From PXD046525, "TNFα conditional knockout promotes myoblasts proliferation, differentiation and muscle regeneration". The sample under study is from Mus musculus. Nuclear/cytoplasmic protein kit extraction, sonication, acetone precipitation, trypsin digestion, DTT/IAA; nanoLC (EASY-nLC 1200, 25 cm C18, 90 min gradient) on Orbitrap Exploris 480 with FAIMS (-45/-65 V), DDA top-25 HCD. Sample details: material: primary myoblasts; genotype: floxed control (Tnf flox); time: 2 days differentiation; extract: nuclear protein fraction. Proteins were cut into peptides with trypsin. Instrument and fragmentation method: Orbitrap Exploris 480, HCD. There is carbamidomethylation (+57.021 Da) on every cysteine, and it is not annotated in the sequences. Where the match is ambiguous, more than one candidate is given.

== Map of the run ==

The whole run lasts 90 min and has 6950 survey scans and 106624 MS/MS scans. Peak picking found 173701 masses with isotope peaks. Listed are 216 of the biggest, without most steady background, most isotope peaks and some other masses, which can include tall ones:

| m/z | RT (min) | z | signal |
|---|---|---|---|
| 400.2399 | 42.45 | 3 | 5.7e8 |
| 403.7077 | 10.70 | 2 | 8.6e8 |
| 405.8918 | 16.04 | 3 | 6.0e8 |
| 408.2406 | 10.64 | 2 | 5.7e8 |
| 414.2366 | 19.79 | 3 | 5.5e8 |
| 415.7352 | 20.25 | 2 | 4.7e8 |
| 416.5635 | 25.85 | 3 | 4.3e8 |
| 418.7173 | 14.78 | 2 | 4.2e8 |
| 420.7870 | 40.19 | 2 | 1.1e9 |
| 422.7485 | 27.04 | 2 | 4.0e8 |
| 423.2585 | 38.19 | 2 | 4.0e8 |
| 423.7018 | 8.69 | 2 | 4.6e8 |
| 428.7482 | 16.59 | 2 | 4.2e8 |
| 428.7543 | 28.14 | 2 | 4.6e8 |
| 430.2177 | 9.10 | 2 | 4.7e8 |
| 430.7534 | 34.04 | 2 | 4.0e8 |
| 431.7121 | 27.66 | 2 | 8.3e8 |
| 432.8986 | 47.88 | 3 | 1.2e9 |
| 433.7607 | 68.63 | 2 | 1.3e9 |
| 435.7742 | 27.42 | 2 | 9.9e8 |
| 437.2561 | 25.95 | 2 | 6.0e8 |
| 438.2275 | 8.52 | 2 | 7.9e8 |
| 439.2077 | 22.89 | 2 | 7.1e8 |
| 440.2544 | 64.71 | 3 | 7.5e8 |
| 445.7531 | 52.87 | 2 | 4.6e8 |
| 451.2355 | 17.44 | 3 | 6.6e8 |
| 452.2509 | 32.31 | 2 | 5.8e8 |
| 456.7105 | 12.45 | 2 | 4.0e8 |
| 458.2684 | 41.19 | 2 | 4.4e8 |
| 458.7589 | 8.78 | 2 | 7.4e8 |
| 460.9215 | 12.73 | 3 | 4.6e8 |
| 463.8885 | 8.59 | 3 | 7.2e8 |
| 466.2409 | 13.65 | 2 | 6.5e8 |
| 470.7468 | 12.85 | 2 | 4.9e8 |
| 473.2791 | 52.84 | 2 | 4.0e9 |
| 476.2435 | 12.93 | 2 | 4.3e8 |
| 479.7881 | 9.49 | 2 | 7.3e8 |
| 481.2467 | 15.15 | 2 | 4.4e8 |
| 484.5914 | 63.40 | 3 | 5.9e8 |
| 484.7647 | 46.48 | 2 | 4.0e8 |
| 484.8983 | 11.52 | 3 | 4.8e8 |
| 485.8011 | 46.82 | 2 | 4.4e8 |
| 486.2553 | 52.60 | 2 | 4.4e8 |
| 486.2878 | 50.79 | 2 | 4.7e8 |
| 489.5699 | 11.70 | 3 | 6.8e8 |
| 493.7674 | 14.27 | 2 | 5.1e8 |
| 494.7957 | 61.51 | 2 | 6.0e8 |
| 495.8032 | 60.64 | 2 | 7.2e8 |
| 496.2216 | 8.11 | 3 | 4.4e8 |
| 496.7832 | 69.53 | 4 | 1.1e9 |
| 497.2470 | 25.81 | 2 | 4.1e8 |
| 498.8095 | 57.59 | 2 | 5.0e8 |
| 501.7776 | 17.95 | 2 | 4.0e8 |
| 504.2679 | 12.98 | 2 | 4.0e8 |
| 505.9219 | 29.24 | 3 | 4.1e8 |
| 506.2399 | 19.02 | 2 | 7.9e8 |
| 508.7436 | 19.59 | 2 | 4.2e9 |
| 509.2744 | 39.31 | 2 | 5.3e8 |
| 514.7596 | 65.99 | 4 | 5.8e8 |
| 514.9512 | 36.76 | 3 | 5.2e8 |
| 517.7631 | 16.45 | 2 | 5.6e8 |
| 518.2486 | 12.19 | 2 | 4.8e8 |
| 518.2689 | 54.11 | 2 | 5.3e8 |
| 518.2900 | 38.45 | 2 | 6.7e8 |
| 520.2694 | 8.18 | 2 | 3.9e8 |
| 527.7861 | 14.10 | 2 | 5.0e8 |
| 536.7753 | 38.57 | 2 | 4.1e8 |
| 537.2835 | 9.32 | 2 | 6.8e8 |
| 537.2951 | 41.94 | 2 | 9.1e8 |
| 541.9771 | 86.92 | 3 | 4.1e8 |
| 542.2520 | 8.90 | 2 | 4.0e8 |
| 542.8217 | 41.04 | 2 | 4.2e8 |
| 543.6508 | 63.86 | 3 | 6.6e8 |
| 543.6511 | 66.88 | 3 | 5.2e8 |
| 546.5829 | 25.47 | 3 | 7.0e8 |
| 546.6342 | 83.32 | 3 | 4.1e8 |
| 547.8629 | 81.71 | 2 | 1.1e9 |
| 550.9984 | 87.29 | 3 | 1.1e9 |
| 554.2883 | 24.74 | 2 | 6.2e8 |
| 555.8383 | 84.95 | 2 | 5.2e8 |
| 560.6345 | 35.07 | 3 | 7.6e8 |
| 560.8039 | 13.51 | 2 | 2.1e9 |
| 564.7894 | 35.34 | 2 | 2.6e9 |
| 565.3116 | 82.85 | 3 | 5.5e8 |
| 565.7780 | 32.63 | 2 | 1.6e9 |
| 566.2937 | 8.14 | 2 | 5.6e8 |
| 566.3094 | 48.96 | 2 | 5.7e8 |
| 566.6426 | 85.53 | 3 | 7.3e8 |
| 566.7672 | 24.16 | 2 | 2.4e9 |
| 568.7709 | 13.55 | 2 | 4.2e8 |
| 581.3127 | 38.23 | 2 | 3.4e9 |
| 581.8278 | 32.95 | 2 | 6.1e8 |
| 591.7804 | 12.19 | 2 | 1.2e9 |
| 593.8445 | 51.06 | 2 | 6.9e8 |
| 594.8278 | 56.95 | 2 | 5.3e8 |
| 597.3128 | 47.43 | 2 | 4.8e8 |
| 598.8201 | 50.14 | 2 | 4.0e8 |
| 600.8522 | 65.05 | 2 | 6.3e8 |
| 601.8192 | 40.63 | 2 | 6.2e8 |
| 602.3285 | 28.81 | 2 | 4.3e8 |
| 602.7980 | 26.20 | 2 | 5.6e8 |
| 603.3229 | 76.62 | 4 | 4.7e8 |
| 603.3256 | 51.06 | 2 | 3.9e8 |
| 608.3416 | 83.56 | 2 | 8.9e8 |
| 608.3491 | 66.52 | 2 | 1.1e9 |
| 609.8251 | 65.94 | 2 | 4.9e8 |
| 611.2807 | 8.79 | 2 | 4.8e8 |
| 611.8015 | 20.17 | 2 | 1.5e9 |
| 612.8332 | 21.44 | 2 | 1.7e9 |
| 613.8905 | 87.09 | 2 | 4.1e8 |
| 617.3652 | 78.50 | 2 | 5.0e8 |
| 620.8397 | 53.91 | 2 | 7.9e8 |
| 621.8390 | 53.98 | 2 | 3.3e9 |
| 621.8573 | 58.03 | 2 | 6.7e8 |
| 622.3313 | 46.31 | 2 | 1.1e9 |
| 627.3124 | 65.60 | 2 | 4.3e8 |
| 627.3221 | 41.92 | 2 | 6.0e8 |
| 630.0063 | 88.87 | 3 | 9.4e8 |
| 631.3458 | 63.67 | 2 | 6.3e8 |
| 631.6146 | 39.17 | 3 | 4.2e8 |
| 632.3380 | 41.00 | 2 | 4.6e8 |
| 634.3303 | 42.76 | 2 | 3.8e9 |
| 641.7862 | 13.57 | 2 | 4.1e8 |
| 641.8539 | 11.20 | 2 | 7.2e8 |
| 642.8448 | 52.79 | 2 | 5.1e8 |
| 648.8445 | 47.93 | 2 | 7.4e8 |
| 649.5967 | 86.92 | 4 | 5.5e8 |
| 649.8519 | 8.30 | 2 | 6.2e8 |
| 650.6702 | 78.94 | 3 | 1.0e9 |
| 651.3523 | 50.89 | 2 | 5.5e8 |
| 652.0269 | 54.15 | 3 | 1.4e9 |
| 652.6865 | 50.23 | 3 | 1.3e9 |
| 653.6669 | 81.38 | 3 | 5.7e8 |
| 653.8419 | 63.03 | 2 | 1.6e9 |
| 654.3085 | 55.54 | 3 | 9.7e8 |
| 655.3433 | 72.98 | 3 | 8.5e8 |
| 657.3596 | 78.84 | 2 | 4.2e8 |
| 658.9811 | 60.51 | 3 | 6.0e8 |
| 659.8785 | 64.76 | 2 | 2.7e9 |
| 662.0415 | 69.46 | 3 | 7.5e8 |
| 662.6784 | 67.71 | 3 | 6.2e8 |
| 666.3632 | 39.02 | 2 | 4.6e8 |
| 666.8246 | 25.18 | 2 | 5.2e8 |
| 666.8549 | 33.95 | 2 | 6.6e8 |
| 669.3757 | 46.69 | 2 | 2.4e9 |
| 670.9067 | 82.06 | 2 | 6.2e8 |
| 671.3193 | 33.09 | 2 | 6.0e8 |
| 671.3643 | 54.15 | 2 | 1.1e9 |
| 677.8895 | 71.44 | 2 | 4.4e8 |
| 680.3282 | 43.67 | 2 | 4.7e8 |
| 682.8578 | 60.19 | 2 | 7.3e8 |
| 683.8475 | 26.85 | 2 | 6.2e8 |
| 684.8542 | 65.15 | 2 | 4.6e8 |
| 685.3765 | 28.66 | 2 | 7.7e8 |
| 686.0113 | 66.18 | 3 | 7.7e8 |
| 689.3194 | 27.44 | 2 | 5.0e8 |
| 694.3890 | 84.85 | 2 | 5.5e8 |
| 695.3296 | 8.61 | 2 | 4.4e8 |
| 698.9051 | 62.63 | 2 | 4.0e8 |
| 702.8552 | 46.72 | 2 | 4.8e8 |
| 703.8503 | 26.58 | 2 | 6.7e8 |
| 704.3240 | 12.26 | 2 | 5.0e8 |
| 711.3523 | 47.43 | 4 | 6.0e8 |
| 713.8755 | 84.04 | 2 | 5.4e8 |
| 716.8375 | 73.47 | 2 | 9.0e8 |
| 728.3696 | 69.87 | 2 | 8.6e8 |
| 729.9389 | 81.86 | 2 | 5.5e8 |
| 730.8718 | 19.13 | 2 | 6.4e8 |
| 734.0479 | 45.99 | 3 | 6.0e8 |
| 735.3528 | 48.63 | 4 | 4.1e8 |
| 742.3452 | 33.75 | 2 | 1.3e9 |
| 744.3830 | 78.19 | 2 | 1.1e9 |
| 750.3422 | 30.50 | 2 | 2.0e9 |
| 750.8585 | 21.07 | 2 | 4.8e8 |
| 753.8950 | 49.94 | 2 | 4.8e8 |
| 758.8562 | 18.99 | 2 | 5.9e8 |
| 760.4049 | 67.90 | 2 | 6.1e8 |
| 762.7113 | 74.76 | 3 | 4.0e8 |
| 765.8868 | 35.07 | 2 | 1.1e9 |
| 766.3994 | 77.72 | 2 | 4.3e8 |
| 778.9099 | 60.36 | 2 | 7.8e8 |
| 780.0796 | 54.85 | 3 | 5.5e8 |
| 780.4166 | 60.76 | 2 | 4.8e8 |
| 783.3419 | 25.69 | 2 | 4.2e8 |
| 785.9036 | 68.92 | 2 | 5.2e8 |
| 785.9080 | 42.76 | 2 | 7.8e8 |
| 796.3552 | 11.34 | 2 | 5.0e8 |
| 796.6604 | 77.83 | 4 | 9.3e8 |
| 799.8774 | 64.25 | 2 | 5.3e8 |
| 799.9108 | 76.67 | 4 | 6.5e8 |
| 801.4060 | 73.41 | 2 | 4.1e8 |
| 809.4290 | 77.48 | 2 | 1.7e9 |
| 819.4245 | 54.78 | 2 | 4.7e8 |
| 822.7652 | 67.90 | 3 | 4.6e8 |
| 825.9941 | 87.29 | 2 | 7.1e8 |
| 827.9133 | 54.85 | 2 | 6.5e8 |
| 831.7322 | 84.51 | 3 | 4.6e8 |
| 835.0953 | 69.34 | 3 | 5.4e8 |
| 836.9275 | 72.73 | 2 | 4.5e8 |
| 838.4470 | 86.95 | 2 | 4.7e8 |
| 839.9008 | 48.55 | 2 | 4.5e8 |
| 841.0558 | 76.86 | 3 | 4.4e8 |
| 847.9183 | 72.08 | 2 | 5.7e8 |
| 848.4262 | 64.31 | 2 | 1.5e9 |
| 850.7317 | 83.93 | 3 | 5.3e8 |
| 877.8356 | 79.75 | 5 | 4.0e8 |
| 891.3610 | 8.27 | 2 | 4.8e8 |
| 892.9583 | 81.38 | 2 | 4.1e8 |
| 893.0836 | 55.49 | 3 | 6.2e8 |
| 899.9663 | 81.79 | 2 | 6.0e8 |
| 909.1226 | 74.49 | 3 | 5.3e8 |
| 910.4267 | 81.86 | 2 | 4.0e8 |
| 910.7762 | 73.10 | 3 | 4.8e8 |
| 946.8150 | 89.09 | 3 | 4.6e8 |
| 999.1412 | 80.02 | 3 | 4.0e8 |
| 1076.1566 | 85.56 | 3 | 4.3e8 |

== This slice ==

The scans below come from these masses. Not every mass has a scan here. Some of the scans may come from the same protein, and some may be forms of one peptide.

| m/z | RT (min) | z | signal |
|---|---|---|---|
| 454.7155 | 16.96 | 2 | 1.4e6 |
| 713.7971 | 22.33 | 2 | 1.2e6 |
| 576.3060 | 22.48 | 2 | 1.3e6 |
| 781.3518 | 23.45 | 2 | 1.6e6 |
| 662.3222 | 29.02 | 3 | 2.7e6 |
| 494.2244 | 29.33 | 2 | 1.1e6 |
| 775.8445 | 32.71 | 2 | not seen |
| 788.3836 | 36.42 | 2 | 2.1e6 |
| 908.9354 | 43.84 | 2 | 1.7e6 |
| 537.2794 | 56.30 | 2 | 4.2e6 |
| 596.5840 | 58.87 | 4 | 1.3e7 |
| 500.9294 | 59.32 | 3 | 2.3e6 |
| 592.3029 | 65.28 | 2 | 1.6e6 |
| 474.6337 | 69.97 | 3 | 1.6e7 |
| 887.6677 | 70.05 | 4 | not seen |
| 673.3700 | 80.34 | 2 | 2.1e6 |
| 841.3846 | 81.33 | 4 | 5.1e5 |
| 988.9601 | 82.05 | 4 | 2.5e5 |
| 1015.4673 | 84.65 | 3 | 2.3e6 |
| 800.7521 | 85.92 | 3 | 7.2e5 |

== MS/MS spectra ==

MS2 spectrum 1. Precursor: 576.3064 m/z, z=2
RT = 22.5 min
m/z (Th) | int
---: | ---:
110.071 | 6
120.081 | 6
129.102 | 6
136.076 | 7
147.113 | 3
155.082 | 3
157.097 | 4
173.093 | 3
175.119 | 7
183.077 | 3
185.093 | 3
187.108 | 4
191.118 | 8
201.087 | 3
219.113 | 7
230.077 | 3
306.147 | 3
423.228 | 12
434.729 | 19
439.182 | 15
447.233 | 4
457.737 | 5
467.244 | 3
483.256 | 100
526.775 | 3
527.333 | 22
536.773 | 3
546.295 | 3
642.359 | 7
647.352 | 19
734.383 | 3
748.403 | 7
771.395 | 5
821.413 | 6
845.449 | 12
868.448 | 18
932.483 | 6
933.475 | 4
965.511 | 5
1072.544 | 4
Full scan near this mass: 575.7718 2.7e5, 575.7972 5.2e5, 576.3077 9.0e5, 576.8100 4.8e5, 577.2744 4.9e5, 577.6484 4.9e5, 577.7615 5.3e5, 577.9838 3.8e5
Annotated peaks: 155.082 (internal GP); 157.097 (internal SP-CO); 175.119 (y1); 185.093 (internal SP); 187.108 (b2); 434.729 (y8^2+); 439.182 (internal PPEN(deam)); 483.256 (y9^2+); 526.775 (y10^2+); 527.333 (y5); 642.359 (y6); 771.395 (y7); 868.448 (y8); 965.511 (y9)
Leading candidate: VSPPEN(deam)GPVVR - confident, 99%
From: Protein PRRC2B (Prrc2b, Q7TPM1)

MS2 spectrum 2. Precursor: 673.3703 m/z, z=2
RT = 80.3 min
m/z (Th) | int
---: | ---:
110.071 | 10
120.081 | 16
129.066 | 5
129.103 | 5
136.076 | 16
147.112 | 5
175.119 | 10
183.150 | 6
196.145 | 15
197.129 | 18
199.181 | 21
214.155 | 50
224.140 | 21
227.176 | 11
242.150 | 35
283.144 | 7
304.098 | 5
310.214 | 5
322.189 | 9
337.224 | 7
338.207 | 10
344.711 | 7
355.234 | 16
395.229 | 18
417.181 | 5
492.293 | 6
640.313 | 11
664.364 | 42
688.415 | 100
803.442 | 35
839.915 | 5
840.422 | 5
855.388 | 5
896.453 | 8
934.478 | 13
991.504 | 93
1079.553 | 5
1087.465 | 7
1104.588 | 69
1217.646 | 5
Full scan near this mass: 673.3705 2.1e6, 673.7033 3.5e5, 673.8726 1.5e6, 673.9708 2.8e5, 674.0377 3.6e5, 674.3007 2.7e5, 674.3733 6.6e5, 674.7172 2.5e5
Annotated peaks: 120.081 (imm F); 175.119 (y1); 197.129 (internal PV); 199.181 (internal LI-CO); 214.155 (a2); 224.140 (b2-H2O); 227.176 (internal LI); 242.150 (b2); 304.098 (internal GMD); 322.189 (y2); 337.224 (b3-H2O); 338.207 (b3-NH3); 344.711 (y6^2+); 355.234 (b3); 395.229 (b4-NH3); 417.181 (internal IGMD); 492.293 (y4); 640.313 (b6-H2O); 664.364 (p-H2O^2+); 688.415 (y6); 803.442 (y7); 934.478 (y8); 991.504 (y9); 1104.588 (y10)
Leading candidate: QLIGMDPVAVFR - confident, 99%
From: Unconventional myosin-IXb (Myo9b, Q9QY06)

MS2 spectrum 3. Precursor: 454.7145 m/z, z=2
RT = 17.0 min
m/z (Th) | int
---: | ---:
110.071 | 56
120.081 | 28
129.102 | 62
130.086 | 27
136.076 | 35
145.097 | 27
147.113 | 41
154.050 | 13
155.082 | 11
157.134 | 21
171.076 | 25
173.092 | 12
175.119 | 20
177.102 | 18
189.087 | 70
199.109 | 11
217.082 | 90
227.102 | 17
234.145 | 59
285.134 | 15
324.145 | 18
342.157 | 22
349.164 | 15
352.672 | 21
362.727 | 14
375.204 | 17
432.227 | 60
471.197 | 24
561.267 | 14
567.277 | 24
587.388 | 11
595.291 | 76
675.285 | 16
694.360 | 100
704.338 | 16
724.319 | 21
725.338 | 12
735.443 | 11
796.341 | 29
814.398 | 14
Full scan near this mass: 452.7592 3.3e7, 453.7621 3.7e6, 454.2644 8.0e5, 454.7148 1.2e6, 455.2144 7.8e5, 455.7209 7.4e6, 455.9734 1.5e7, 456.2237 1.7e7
Annotated peaks: 110.071 (imm H); 120.081 (imm F); 129.102 (y1-H2O); 130.086 (y1-NH3); 147.113 (y1); 177.102 (a2); 234.145 (y2); 324.145 (b3-H2O); 342.157 (b3); 352.672 (y6^2+); 471.197 (internal HFAD); 567.277 (y5); 675.285 (b6); 704.338 (y6)
Leading candidate: GFHFADSK - fairly confident, 90%
From: Protein PRRC2B (Prrc2b, Q7TPM1)

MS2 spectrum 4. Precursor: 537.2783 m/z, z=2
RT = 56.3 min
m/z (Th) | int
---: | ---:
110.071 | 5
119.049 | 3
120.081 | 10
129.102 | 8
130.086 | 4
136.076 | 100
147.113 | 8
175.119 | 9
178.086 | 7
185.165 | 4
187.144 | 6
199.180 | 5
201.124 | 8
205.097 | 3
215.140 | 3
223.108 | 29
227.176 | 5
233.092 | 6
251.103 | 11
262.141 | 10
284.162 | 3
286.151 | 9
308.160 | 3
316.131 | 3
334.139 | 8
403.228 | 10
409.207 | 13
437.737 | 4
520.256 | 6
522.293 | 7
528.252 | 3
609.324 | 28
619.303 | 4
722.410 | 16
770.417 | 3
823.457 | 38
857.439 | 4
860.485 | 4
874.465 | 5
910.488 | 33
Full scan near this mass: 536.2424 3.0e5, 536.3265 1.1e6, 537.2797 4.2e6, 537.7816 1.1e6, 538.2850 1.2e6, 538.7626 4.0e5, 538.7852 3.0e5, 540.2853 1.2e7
Annotated peaks: 120.081 (imm F); 129.102 (y1-H2O); 130.086 (y1-NH3); 136.076 (imm Y); 147.113 (y1); 187.144 (internal TL-CO); 201.124 (internal LS); 215.140 (internal TL); 223.108 (a2); 233.092 (b2-H2O); 251.103 (b2); 262.141 (y2); 334.139 (b3-H2O); 403.228 (y7-H2O^2+); 409.207 (y3); 522.293 (y4); 609.324 (y5); 722.410 (y6); 823.457 (y7); 910.488 (y8)
Leading candidate: YSTLSLFDK - confident, 99%
From: Protein PRRC2B (Prrc2b, Q7TPM1)

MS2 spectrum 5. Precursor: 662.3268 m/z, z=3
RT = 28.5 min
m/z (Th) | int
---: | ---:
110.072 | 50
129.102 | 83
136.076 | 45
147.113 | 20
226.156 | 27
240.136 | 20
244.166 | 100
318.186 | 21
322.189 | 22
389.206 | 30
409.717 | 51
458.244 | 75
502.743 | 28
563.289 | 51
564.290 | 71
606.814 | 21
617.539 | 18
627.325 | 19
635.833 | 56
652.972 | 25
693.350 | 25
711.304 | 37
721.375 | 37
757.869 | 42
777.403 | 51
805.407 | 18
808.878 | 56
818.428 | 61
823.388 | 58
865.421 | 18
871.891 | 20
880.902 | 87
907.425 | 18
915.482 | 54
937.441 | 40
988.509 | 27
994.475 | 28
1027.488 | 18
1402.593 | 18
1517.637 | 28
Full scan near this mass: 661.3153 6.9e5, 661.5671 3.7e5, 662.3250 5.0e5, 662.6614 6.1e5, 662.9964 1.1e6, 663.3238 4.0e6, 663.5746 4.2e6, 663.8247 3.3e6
Annotated peaks: 110.072 (imm H); 136.076 (imm Y); 409.717 (y7^2+); 458.244 (y8^2+); 693.350 (y12-NH3^2+); 711.304 (b5); 721.375 (y6); 818.428 (y7); 907.425 (b7); 915.482 (y8)
Leading candidate: MQHWQPVYPPPSHPQR - fairly confident, 90%
From: Protein PRRC2B (Prrc2b, Q7TPM1)

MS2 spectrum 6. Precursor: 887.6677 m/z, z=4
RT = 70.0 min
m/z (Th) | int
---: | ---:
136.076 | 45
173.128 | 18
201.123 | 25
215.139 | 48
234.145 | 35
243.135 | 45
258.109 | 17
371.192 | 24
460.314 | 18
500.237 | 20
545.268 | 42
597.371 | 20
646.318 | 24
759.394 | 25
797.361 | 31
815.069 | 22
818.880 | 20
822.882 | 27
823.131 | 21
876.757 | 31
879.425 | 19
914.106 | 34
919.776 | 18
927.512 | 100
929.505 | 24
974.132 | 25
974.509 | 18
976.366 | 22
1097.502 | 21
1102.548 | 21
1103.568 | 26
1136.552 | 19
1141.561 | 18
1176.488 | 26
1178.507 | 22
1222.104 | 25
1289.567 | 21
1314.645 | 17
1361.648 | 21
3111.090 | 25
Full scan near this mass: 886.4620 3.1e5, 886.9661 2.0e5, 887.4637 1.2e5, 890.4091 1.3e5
Annotated peaks: 136.076 (imm Y); 215.139 (a2); 234.145 (y2); 243.135 (b2); 371.192 (b3); 460.314 (y4); 500.237 (b4); 597.371 (y5); 876.757 (y23^3+); 927.512 (y8); 1136.552 (y19^2+); 1314.645 (y23^2+)
Leading candidate: LEQEEYQGEGISWHNIDYTDNVGCIHLISK - fairly confident, 90%
From: Unconventional myosin-IXb (Myo9b, Q9QY06)

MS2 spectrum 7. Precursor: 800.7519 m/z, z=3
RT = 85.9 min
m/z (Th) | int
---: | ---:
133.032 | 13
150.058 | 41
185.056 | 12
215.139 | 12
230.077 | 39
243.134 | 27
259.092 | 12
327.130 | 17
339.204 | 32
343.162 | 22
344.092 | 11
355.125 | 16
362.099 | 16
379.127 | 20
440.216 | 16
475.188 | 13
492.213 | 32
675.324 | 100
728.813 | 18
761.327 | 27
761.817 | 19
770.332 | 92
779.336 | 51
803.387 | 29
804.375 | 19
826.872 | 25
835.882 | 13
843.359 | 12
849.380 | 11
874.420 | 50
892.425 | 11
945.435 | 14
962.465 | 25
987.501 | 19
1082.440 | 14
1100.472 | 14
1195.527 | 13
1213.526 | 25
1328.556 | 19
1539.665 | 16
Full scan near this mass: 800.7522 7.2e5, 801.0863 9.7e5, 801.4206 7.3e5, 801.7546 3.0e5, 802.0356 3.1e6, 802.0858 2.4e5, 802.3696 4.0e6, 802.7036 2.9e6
Annotated peaks: 339.204 (internal PIQ); 675.324 (y6); 803.387 (y7); 849.380 (b8); 874.420 (y8); 945.435 (b9-NH3); 962.465 (b9); 987.501 (y9)
Leading candidate: NADGSIQYLPIQLLAQPTAACR - fairly confident, 90%
From: Unconventional myosin-IXb (Myo9b, Q9QY06)

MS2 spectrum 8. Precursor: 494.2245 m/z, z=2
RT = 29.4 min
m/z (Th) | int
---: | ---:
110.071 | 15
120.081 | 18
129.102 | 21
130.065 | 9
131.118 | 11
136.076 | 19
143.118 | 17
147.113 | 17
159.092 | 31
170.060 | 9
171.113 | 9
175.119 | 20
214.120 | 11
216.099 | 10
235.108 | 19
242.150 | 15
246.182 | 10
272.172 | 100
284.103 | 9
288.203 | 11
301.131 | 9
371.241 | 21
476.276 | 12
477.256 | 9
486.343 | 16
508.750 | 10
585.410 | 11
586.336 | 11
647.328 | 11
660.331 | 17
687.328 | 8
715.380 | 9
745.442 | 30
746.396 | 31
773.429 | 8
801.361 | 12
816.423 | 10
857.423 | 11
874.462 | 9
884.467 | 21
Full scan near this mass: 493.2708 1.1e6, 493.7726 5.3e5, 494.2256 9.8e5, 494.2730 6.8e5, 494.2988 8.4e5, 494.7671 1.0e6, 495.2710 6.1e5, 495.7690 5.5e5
Annotated peaks: 159.092 (imm W); 175.119 (y1); 272.172 (y2); 284.103 (b2-NH3); 301.131 (b2); 687.328 (y5); 801.361 (y6)
Leading candidate: WNNWDPR - confident, 99%
From: Protein PRRC2B (Prrc2b, Q7TPM1)

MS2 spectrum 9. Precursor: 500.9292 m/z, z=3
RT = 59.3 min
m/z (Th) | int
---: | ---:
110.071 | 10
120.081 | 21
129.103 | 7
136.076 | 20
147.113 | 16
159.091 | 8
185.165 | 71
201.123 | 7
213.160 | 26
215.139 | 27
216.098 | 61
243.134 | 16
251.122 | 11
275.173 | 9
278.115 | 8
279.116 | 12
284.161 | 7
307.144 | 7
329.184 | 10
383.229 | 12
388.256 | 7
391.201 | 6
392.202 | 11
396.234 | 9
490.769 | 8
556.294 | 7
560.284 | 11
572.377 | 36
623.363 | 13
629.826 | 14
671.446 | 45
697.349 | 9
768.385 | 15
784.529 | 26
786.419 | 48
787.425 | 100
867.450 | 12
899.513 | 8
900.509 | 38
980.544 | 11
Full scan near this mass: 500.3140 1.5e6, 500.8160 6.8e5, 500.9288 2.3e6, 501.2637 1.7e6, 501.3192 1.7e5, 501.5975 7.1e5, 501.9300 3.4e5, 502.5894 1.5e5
Annotated peaks: 110.071 (imm H); 120.081 (imm F); 129.103 (y1-H2O); 147.113 (y1); 215.139 (a2); 243.134 (b2); 307.144 (y2); 392.202 (internal FML); 490.769 (y9^2+); 556.294 (y10^2+); 560.284 (y5); 629.826 (y11^2+); 697.349 (y6); 768.385 (y7); 786.419 (b7-H2O); 867.450 (y8); 980.544 (y9)
Leading candidate: LEFMLVAHGPVCK - confident, 99%
From: Fos-related antigen 2 (Fosl2, P47930)

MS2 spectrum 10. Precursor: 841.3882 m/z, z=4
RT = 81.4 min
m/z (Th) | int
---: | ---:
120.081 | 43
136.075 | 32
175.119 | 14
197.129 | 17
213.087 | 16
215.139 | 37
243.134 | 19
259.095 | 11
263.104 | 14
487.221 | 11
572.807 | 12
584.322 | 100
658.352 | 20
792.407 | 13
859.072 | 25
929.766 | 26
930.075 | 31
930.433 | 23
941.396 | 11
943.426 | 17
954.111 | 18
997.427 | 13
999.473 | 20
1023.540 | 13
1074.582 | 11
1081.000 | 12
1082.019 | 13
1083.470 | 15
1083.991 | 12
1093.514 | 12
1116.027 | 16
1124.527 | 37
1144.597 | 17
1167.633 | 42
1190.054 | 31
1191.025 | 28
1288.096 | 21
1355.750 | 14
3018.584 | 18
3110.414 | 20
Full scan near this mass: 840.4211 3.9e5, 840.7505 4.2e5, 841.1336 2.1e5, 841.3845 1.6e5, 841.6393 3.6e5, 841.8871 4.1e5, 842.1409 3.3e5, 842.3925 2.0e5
Annotated peaks: 120.081 (imm F); 136.075 (imm Y); 175.119 (y1); 197.129 (internal PV); 213.087 (internal PD); 215.139 (a2); 243.134 (b2); 263.104 (internal FD); 487.221 (b4-H2O); 658.352 (y6); 859.072 (y21^3+); 929.766 (y23^3+); 999.473 (y16^2+); 1023.540 (y9); 1081.000 (y17^2+); 1124.527 (y18^2+); 1190.054 (y19^2+); 1288.096 (y21^2+)
Leading candidate: ELFDAPDPVMSYLCCQYHIHEVPVGTER - fairly confident, 90%
From: Structural maintenance of chromosomes protein 5 (Smc5, Q8CG46)

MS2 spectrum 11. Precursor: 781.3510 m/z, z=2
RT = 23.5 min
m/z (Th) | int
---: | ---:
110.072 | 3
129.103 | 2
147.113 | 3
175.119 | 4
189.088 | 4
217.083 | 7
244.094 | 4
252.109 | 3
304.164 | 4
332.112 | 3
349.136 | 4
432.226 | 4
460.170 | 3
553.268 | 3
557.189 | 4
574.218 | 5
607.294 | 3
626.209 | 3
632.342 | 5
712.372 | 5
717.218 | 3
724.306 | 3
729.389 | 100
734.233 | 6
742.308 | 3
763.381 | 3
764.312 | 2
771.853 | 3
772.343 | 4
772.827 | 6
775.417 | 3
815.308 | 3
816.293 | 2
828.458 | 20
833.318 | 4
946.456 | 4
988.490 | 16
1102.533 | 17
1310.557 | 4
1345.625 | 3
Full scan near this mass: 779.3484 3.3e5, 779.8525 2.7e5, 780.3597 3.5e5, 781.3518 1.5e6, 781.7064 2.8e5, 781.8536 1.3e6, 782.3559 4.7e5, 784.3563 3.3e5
Annotated peaks: 175.119 (y1); 189.088 (a2); 217.083 (b2); 244.094 (internal DQ); 304.164 (y2); 332.112 (b3); 432.226 (y3); 460.170 (b4); 557.189 (b5-NH3); 574.218 (b5); 607.294 (y10-NH3^2+); 632.342 (y5); 712.372 (y6-NH3); 717.218 (b6-NH3); 729.389 (y6); 734.233 (b6); 772.343 (p-H2O^2+); 772.827 (p-NH3^2+); 815.308 (b7-H2O); 816.293 (b7-NH3); 828.458 (y7); 833.318 (b7); 988.490 (y8); 1102.533 (y9); 1345.625 (y11)
Leading candidate: SEDQNCVPSLQER - confident, 99%
From: Protein PRRC2B (Prrc2b, Q7TPM1)

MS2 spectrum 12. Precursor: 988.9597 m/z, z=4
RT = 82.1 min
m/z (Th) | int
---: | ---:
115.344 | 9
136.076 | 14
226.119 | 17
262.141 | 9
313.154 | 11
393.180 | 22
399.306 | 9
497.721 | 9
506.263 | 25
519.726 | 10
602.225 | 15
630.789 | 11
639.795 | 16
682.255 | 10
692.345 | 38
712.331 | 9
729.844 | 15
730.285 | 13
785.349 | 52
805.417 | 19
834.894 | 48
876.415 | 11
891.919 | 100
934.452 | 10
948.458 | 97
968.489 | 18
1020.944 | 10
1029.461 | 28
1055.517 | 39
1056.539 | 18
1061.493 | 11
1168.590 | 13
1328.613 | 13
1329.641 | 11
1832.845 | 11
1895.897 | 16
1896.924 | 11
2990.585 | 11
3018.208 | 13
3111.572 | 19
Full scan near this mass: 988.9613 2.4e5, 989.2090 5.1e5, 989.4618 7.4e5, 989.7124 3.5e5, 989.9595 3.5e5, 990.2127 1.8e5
Annotated peaks: 136.076 (imm Y); 226.119 (internal PQ); 262.141 (y2); 393.180 (y3); 506.263 (y4); 602.225 (internal PQSCE); 630.789 (b12-H2O^2+); 639.795 (b12^2+); 692.345 (y5); 712.331 (b13-H2O^2+); 730.285 (internal PQSCEQ); 785.349 (b14^2+); 805.417 (y6); 834.894 (b15^2+); 891.919 (b16^2+); 948.458 (b17^2+); 968.489 (y7); 1020.944 (y16-NH3^2+); 1029.461 (y16^2+); 1055.517 (y8); 1168.590 (y9); 1328.613 (y10); 1895.897 (b17)
Leading candidate: AVQEHN(deam)GHVFASYQVNIPQSCEQCLSYIWLMDK - fairly confident, 90%
From: Unconventional myosin-IXb (Myo9b, Q9QY06)

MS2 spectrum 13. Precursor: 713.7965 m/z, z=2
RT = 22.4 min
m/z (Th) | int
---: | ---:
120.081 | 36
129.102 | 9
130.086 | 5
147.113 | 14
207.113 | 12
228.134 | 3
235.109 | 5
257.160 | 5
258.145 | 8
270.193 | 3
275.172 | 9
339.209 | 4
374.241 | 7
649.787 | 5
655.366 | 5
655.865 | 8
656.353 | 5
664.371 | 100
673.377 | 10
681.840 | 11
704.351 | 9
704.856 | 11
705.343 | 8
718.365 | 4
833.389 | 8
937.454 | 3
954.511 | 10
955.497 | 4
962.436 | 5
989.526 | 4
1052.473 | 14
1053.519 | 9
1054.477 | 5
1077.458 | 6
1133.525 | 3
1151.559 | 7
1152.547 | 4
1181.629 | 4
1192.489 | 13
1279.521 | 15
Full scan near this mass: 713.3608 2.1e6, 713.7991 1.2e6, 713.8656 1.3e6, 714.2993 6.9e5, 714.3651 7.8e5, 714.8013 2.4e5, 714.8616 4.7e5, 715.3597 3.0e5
Annotated peaks: 120.081 (imm F); 129.102 (y1-H2O); 130.086 (y1-NH3); 147.113 (y1); 207.113 (a2); 235.109 (b2); 718.365 (y6); 833.389 (y7); 962.436 (y8); 1077.458 (y9); 1192.489 (y10); 1279.521 (y11)
Leading candidate: FSDDEDEEDVVK - confident, 99%
From: Protein PRRC2B (Prrc2b, Q7TPM1)

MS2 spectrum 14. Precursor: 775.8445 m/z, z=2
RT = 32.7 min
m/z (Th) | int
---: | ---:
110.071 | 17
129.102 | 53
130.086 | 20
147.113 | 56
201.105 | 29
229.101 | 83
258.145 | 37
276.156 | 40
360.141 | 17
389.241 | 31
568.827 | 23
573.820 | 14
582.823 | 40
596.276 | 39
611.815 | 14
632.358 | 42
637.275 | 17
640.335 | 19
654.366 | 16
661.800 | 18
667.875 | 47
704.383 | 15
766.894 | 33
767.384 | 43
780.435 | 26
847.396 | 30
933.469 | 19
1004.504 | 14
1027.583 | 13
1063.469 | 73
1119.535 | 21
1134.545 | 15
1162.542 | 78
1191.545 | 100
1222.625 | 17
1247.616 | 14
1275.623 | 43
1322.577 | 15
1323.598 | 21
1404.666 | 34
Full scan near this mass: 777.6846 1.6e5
Annotated peaks: 201.105 (a2); 229.101 (b2); 258.145 (internal LSG); 360.141 (b3); 596.276 (y11^2+); 637.275 (y6); 661.800 (y12^2+); 1191.545 (y11); 1322.577 (y12)
Leading candidate: PMMPQESLSGTGCR - tentative, 60%
From: Protein PRRC2B (Prrc2b, Q7TPM1), if the peptide is right

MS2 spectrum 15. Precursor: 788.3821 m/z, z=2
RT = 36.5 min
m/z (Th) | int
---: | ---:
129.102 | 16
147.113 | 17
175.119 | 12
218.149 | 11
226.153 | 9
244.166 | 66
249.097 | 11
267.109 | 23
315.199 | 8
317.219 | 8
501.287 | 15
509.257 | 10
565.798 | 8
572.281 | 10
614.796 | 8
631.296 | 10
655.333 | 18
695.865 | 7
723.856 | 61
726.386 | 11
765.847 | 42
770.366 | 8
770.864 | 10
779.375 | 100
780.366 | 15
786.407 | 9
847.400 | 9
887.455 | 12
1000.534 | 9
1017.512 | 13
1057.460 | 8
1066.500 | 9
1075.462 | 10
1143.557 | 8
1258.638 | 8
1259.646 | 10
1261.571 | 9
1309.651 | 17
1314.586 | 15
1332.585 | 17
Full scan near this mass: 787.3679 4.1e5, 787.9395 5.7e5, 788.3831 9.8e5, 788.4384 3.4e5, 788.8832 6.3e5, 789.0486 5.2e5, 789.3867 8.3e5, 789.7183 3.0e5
Annotated peaks: 129.102 (y1-H2O); 147.113 (y1); 226.153 (y2-H2O); 244.166 (y2); 249.097 (b2-H2O); 267.109 (b2); 315.199 (y3); 501.287 (y4); 655.333 (y12^2+); 723.856 (y13^2+); 779.375 (p-H2O^2+); 786.407 (y7); 887.455 (y8); 1000.534 (y9); 1057.460 (b10-H2O); 1075.462 (b10); 1261.571 (b11); 1309.651 (y12); 1314.586 (b12-H2O); 1332.585 (b12)
Leading candidate: EHN(deam)GHITGIDWAPK - fairly confident, 95%
From: Actin-related protein 2/3 complex subunit 1A (Arpc1a, Q9R0Q6)

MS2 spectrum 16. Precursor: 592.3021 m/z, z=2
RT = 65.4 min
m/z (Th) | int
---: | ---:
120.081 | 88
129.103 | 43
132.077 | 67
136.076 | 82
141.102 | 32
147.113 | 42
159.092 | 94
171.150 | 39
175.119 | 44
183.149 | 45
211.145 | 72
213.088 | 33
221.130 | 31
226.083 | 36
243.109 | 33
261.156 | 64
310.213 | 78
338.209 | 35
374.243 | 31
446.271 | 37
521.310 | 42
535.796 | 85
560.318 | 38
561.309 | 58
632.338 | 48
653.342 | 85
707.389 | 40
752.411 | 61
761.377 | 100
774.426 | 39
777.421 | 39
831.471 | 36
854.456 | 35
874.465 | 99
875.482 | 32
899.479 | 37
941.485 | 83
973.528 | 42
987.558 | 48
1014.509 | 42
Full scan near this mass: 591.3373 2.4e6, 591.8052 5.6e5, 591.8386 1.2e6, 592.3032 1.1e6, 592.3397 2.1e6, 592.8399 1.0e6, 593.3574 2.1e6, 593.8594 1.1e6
Annotated peaks: 120.081 (imm F); 129.103 (y1-H2O); 147.113 (y1); 159.092 (imm W); 226.083 (b2-NH3); 243.109 (b2); 261.156 (y2); 374.243 (y3); 521.310 (y4); 707.389 (y5); 854.456 (y6); 941.485 (y7)
Leading candidate: NQSFWFINK - confident, 99%
From: Structural maintenance of chromosomes protein 5 (Smc5, Q8CG46)

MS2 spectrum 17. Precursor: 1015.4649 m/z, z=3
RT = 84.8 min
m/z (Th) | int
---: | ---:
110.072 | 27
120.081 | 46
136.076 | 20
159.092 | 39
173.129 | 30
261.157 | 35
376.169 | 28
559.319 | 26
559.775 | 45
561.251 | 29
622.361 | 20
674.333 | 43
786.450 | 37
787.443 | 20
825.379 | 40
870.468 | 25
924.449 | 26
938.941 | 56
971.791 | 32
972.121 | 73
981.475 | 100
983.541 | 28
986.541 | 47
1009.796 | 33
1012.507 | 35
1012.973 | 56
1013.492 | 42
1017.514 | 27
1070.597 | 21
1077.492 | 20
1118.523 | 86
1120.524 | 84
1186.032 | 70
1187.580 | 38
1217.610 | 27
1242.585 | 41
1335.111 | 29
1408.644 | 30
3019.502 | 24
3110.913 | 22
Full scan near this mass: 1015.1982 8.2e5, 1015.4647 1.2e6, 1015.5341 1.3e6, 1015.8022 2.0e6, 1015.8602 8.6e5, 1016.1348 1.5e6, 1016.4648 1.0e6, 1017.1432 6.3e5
Annotated peaks: 110.072 (imm H); 120.081 (imm F); 159.092 (imm W); 376.169 (b3); 559.775 (y11^2+); 561.251 (b5); 674.333 (b6); 825.379 (y8); 924.449 (y9); 938.941 (y20^2+); 971.791 (y29^3+); 972.121 (y29^3+ M+1); 981.475 (y10); 1009.796 (p-NH3^3+); 1118.523 (y11); 1120.524 (y23^2+); 1186.032 (y24^2+); 1217.610 (y12); 1242.585 (y25^2+); 1335.111 (y27^2+); 1408.644 (y28^2+)
Leading candidate: MPFGQLMSEFGGSGTGGWVHGVSFSASGNR - fairly confident, 90%
From: Actin-related protein 2/3 complex subunit 1A (Arpc1a, Q9R0Q6)

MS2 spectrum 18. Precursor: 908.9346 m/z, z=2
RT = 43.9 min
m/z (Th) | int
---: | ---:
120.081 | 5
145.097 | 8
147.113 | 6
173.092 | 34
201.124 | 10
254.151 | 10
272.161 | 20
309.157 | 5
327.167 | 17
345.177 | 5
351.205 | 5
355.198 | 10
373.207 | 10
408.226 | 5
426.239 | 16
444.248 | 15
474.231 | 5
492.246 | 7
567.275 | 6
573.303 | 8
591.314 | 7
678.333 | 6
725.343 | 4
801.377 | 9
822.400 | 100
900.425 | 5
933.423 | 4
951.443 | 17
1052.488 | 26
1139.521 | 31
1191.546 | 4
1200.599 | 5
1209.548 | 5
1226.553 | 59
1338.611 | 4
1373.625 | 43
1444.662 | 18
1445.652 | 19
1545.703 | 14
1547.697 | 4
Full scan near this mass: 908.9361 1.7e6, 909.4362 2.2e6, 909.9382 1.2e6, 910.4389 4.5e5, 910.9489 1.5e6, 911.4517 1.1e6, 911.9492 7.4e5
Annotated peaks: 120.081 (imm F); 145.097 (a2); 147.113 (y1); 173.092 (b2); 201.124 (internal VT); 254.151 (b3-H2O); 272.161 (b3); 351.205 (y3); 355.198 (b4-H2O); 373.207 (b4); 426.239 (b5-H2O); 444.248 (b5); 567.275 (y5); 573.303 (b6-H2O); 591.314 (b6); 725.343 (y7); 822.400 (y8); 900.425 (p-NH3^2+); 933.423 (y9-H2O); 951.443 (y9); 1052.488 (y10); 1139.521 (y11); 1226.553 (y12); 1373.625 (y13); 1444.662 (y14); 1545.703 (y15)
Leading candidate: TAVTAFSSTEPGTSEGFK - confident, 99%
From: a variant or close relative of Protein PRRC2B (Prrc2b, Q7TPM1)

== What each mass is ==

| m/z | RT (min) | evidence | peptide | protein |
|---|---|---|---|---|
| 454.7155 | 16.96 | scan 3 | GFHFADSK | Prrc2b |
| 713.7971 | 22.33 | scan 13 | FSDDEDEEDVVK | Prrc2b |
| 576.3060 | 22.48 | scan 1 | VSPPEN(deam)GPVVR | Prrc2b |
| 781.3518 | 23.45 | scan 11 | SEDQNCVPSLQER | Prrc2b |
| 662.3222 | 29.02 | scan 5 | MQHWQPVYPPPSHPQR | Prrc2b |
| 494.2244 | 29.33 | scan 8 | WNNWDPR | Prrc2b |
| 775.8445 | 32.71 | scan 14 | PMMPQESLSGTGCR (uncertain) | Prrc2b, if the peptide is right |
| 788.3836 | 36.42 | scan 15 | EHN(deam)GHITGIDWAPK | Arpc1a |
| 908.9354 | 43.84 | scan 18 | TAVTAFSSTEPGTSEGFK | a variant or close relative of Prrc2b |
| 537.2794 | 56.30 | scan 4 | YSTLSLFDK | Prrc2b |
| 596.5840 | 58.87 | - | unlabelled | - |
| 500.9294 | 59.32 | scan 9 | LEFMLVAHGPVCK | Fosl2 |
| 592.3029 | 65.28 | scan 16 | NQSFWFINK | Smc5 |
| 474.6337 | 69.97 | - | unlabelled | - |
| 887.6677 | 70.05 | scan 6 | LEQEEYQGEGISWHNIDYTDNVGCIHLISK | Myo9b |
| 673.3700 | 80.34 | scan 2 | QLIGMDPVAVFR | Myo9b |
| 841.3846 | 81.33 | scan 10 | ELFDAPDPVMSYLCCQYHIHEVPVGTER | Smc5 |
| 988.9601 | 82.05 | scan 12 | AVQEHN(deam)GHVFASYQVNIPQSCEQCLSYIWLMDK | Myo9b |
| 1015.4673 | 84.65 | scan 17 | MPFGQLMSEFGGSGTGGWVHGVSFSASGNR | Arpc1a |
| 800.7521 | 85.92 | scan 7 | NADGSIQYLPIQLLAQPTAACR | Myo9b |

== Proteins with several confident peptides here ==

- Scans 1, 3, 4, 5, 8, 11, 13 and 18: 8 peptides of Protein PRRC2B (Prrc2b, Q7TPM1) or of its close relatives. Scan 14 may belong here too.
- Scans 2, 6, 7 and 12: 4 peptides of Unconventional myosin-IXb (Myo9b, Q9QY06). These scans cover residues 113-134, 555-584, 673-684 and 1584-1616 of its 2114 residues.
- Scans 10 and 16: 2 peptides of Structural maintenance of chromosomes protein 5 (Smc5, Q8CG46). These scans cover residues 145-153 and 568-595 of its 1101 residues.
- Scans 15 and 17: 2 peptides of Actin-related protein 2/3 complex subunit 1A (Arpc1a, Q9R0Q6). These scans cover residues 50-63 and 189-218 of its 370 residues.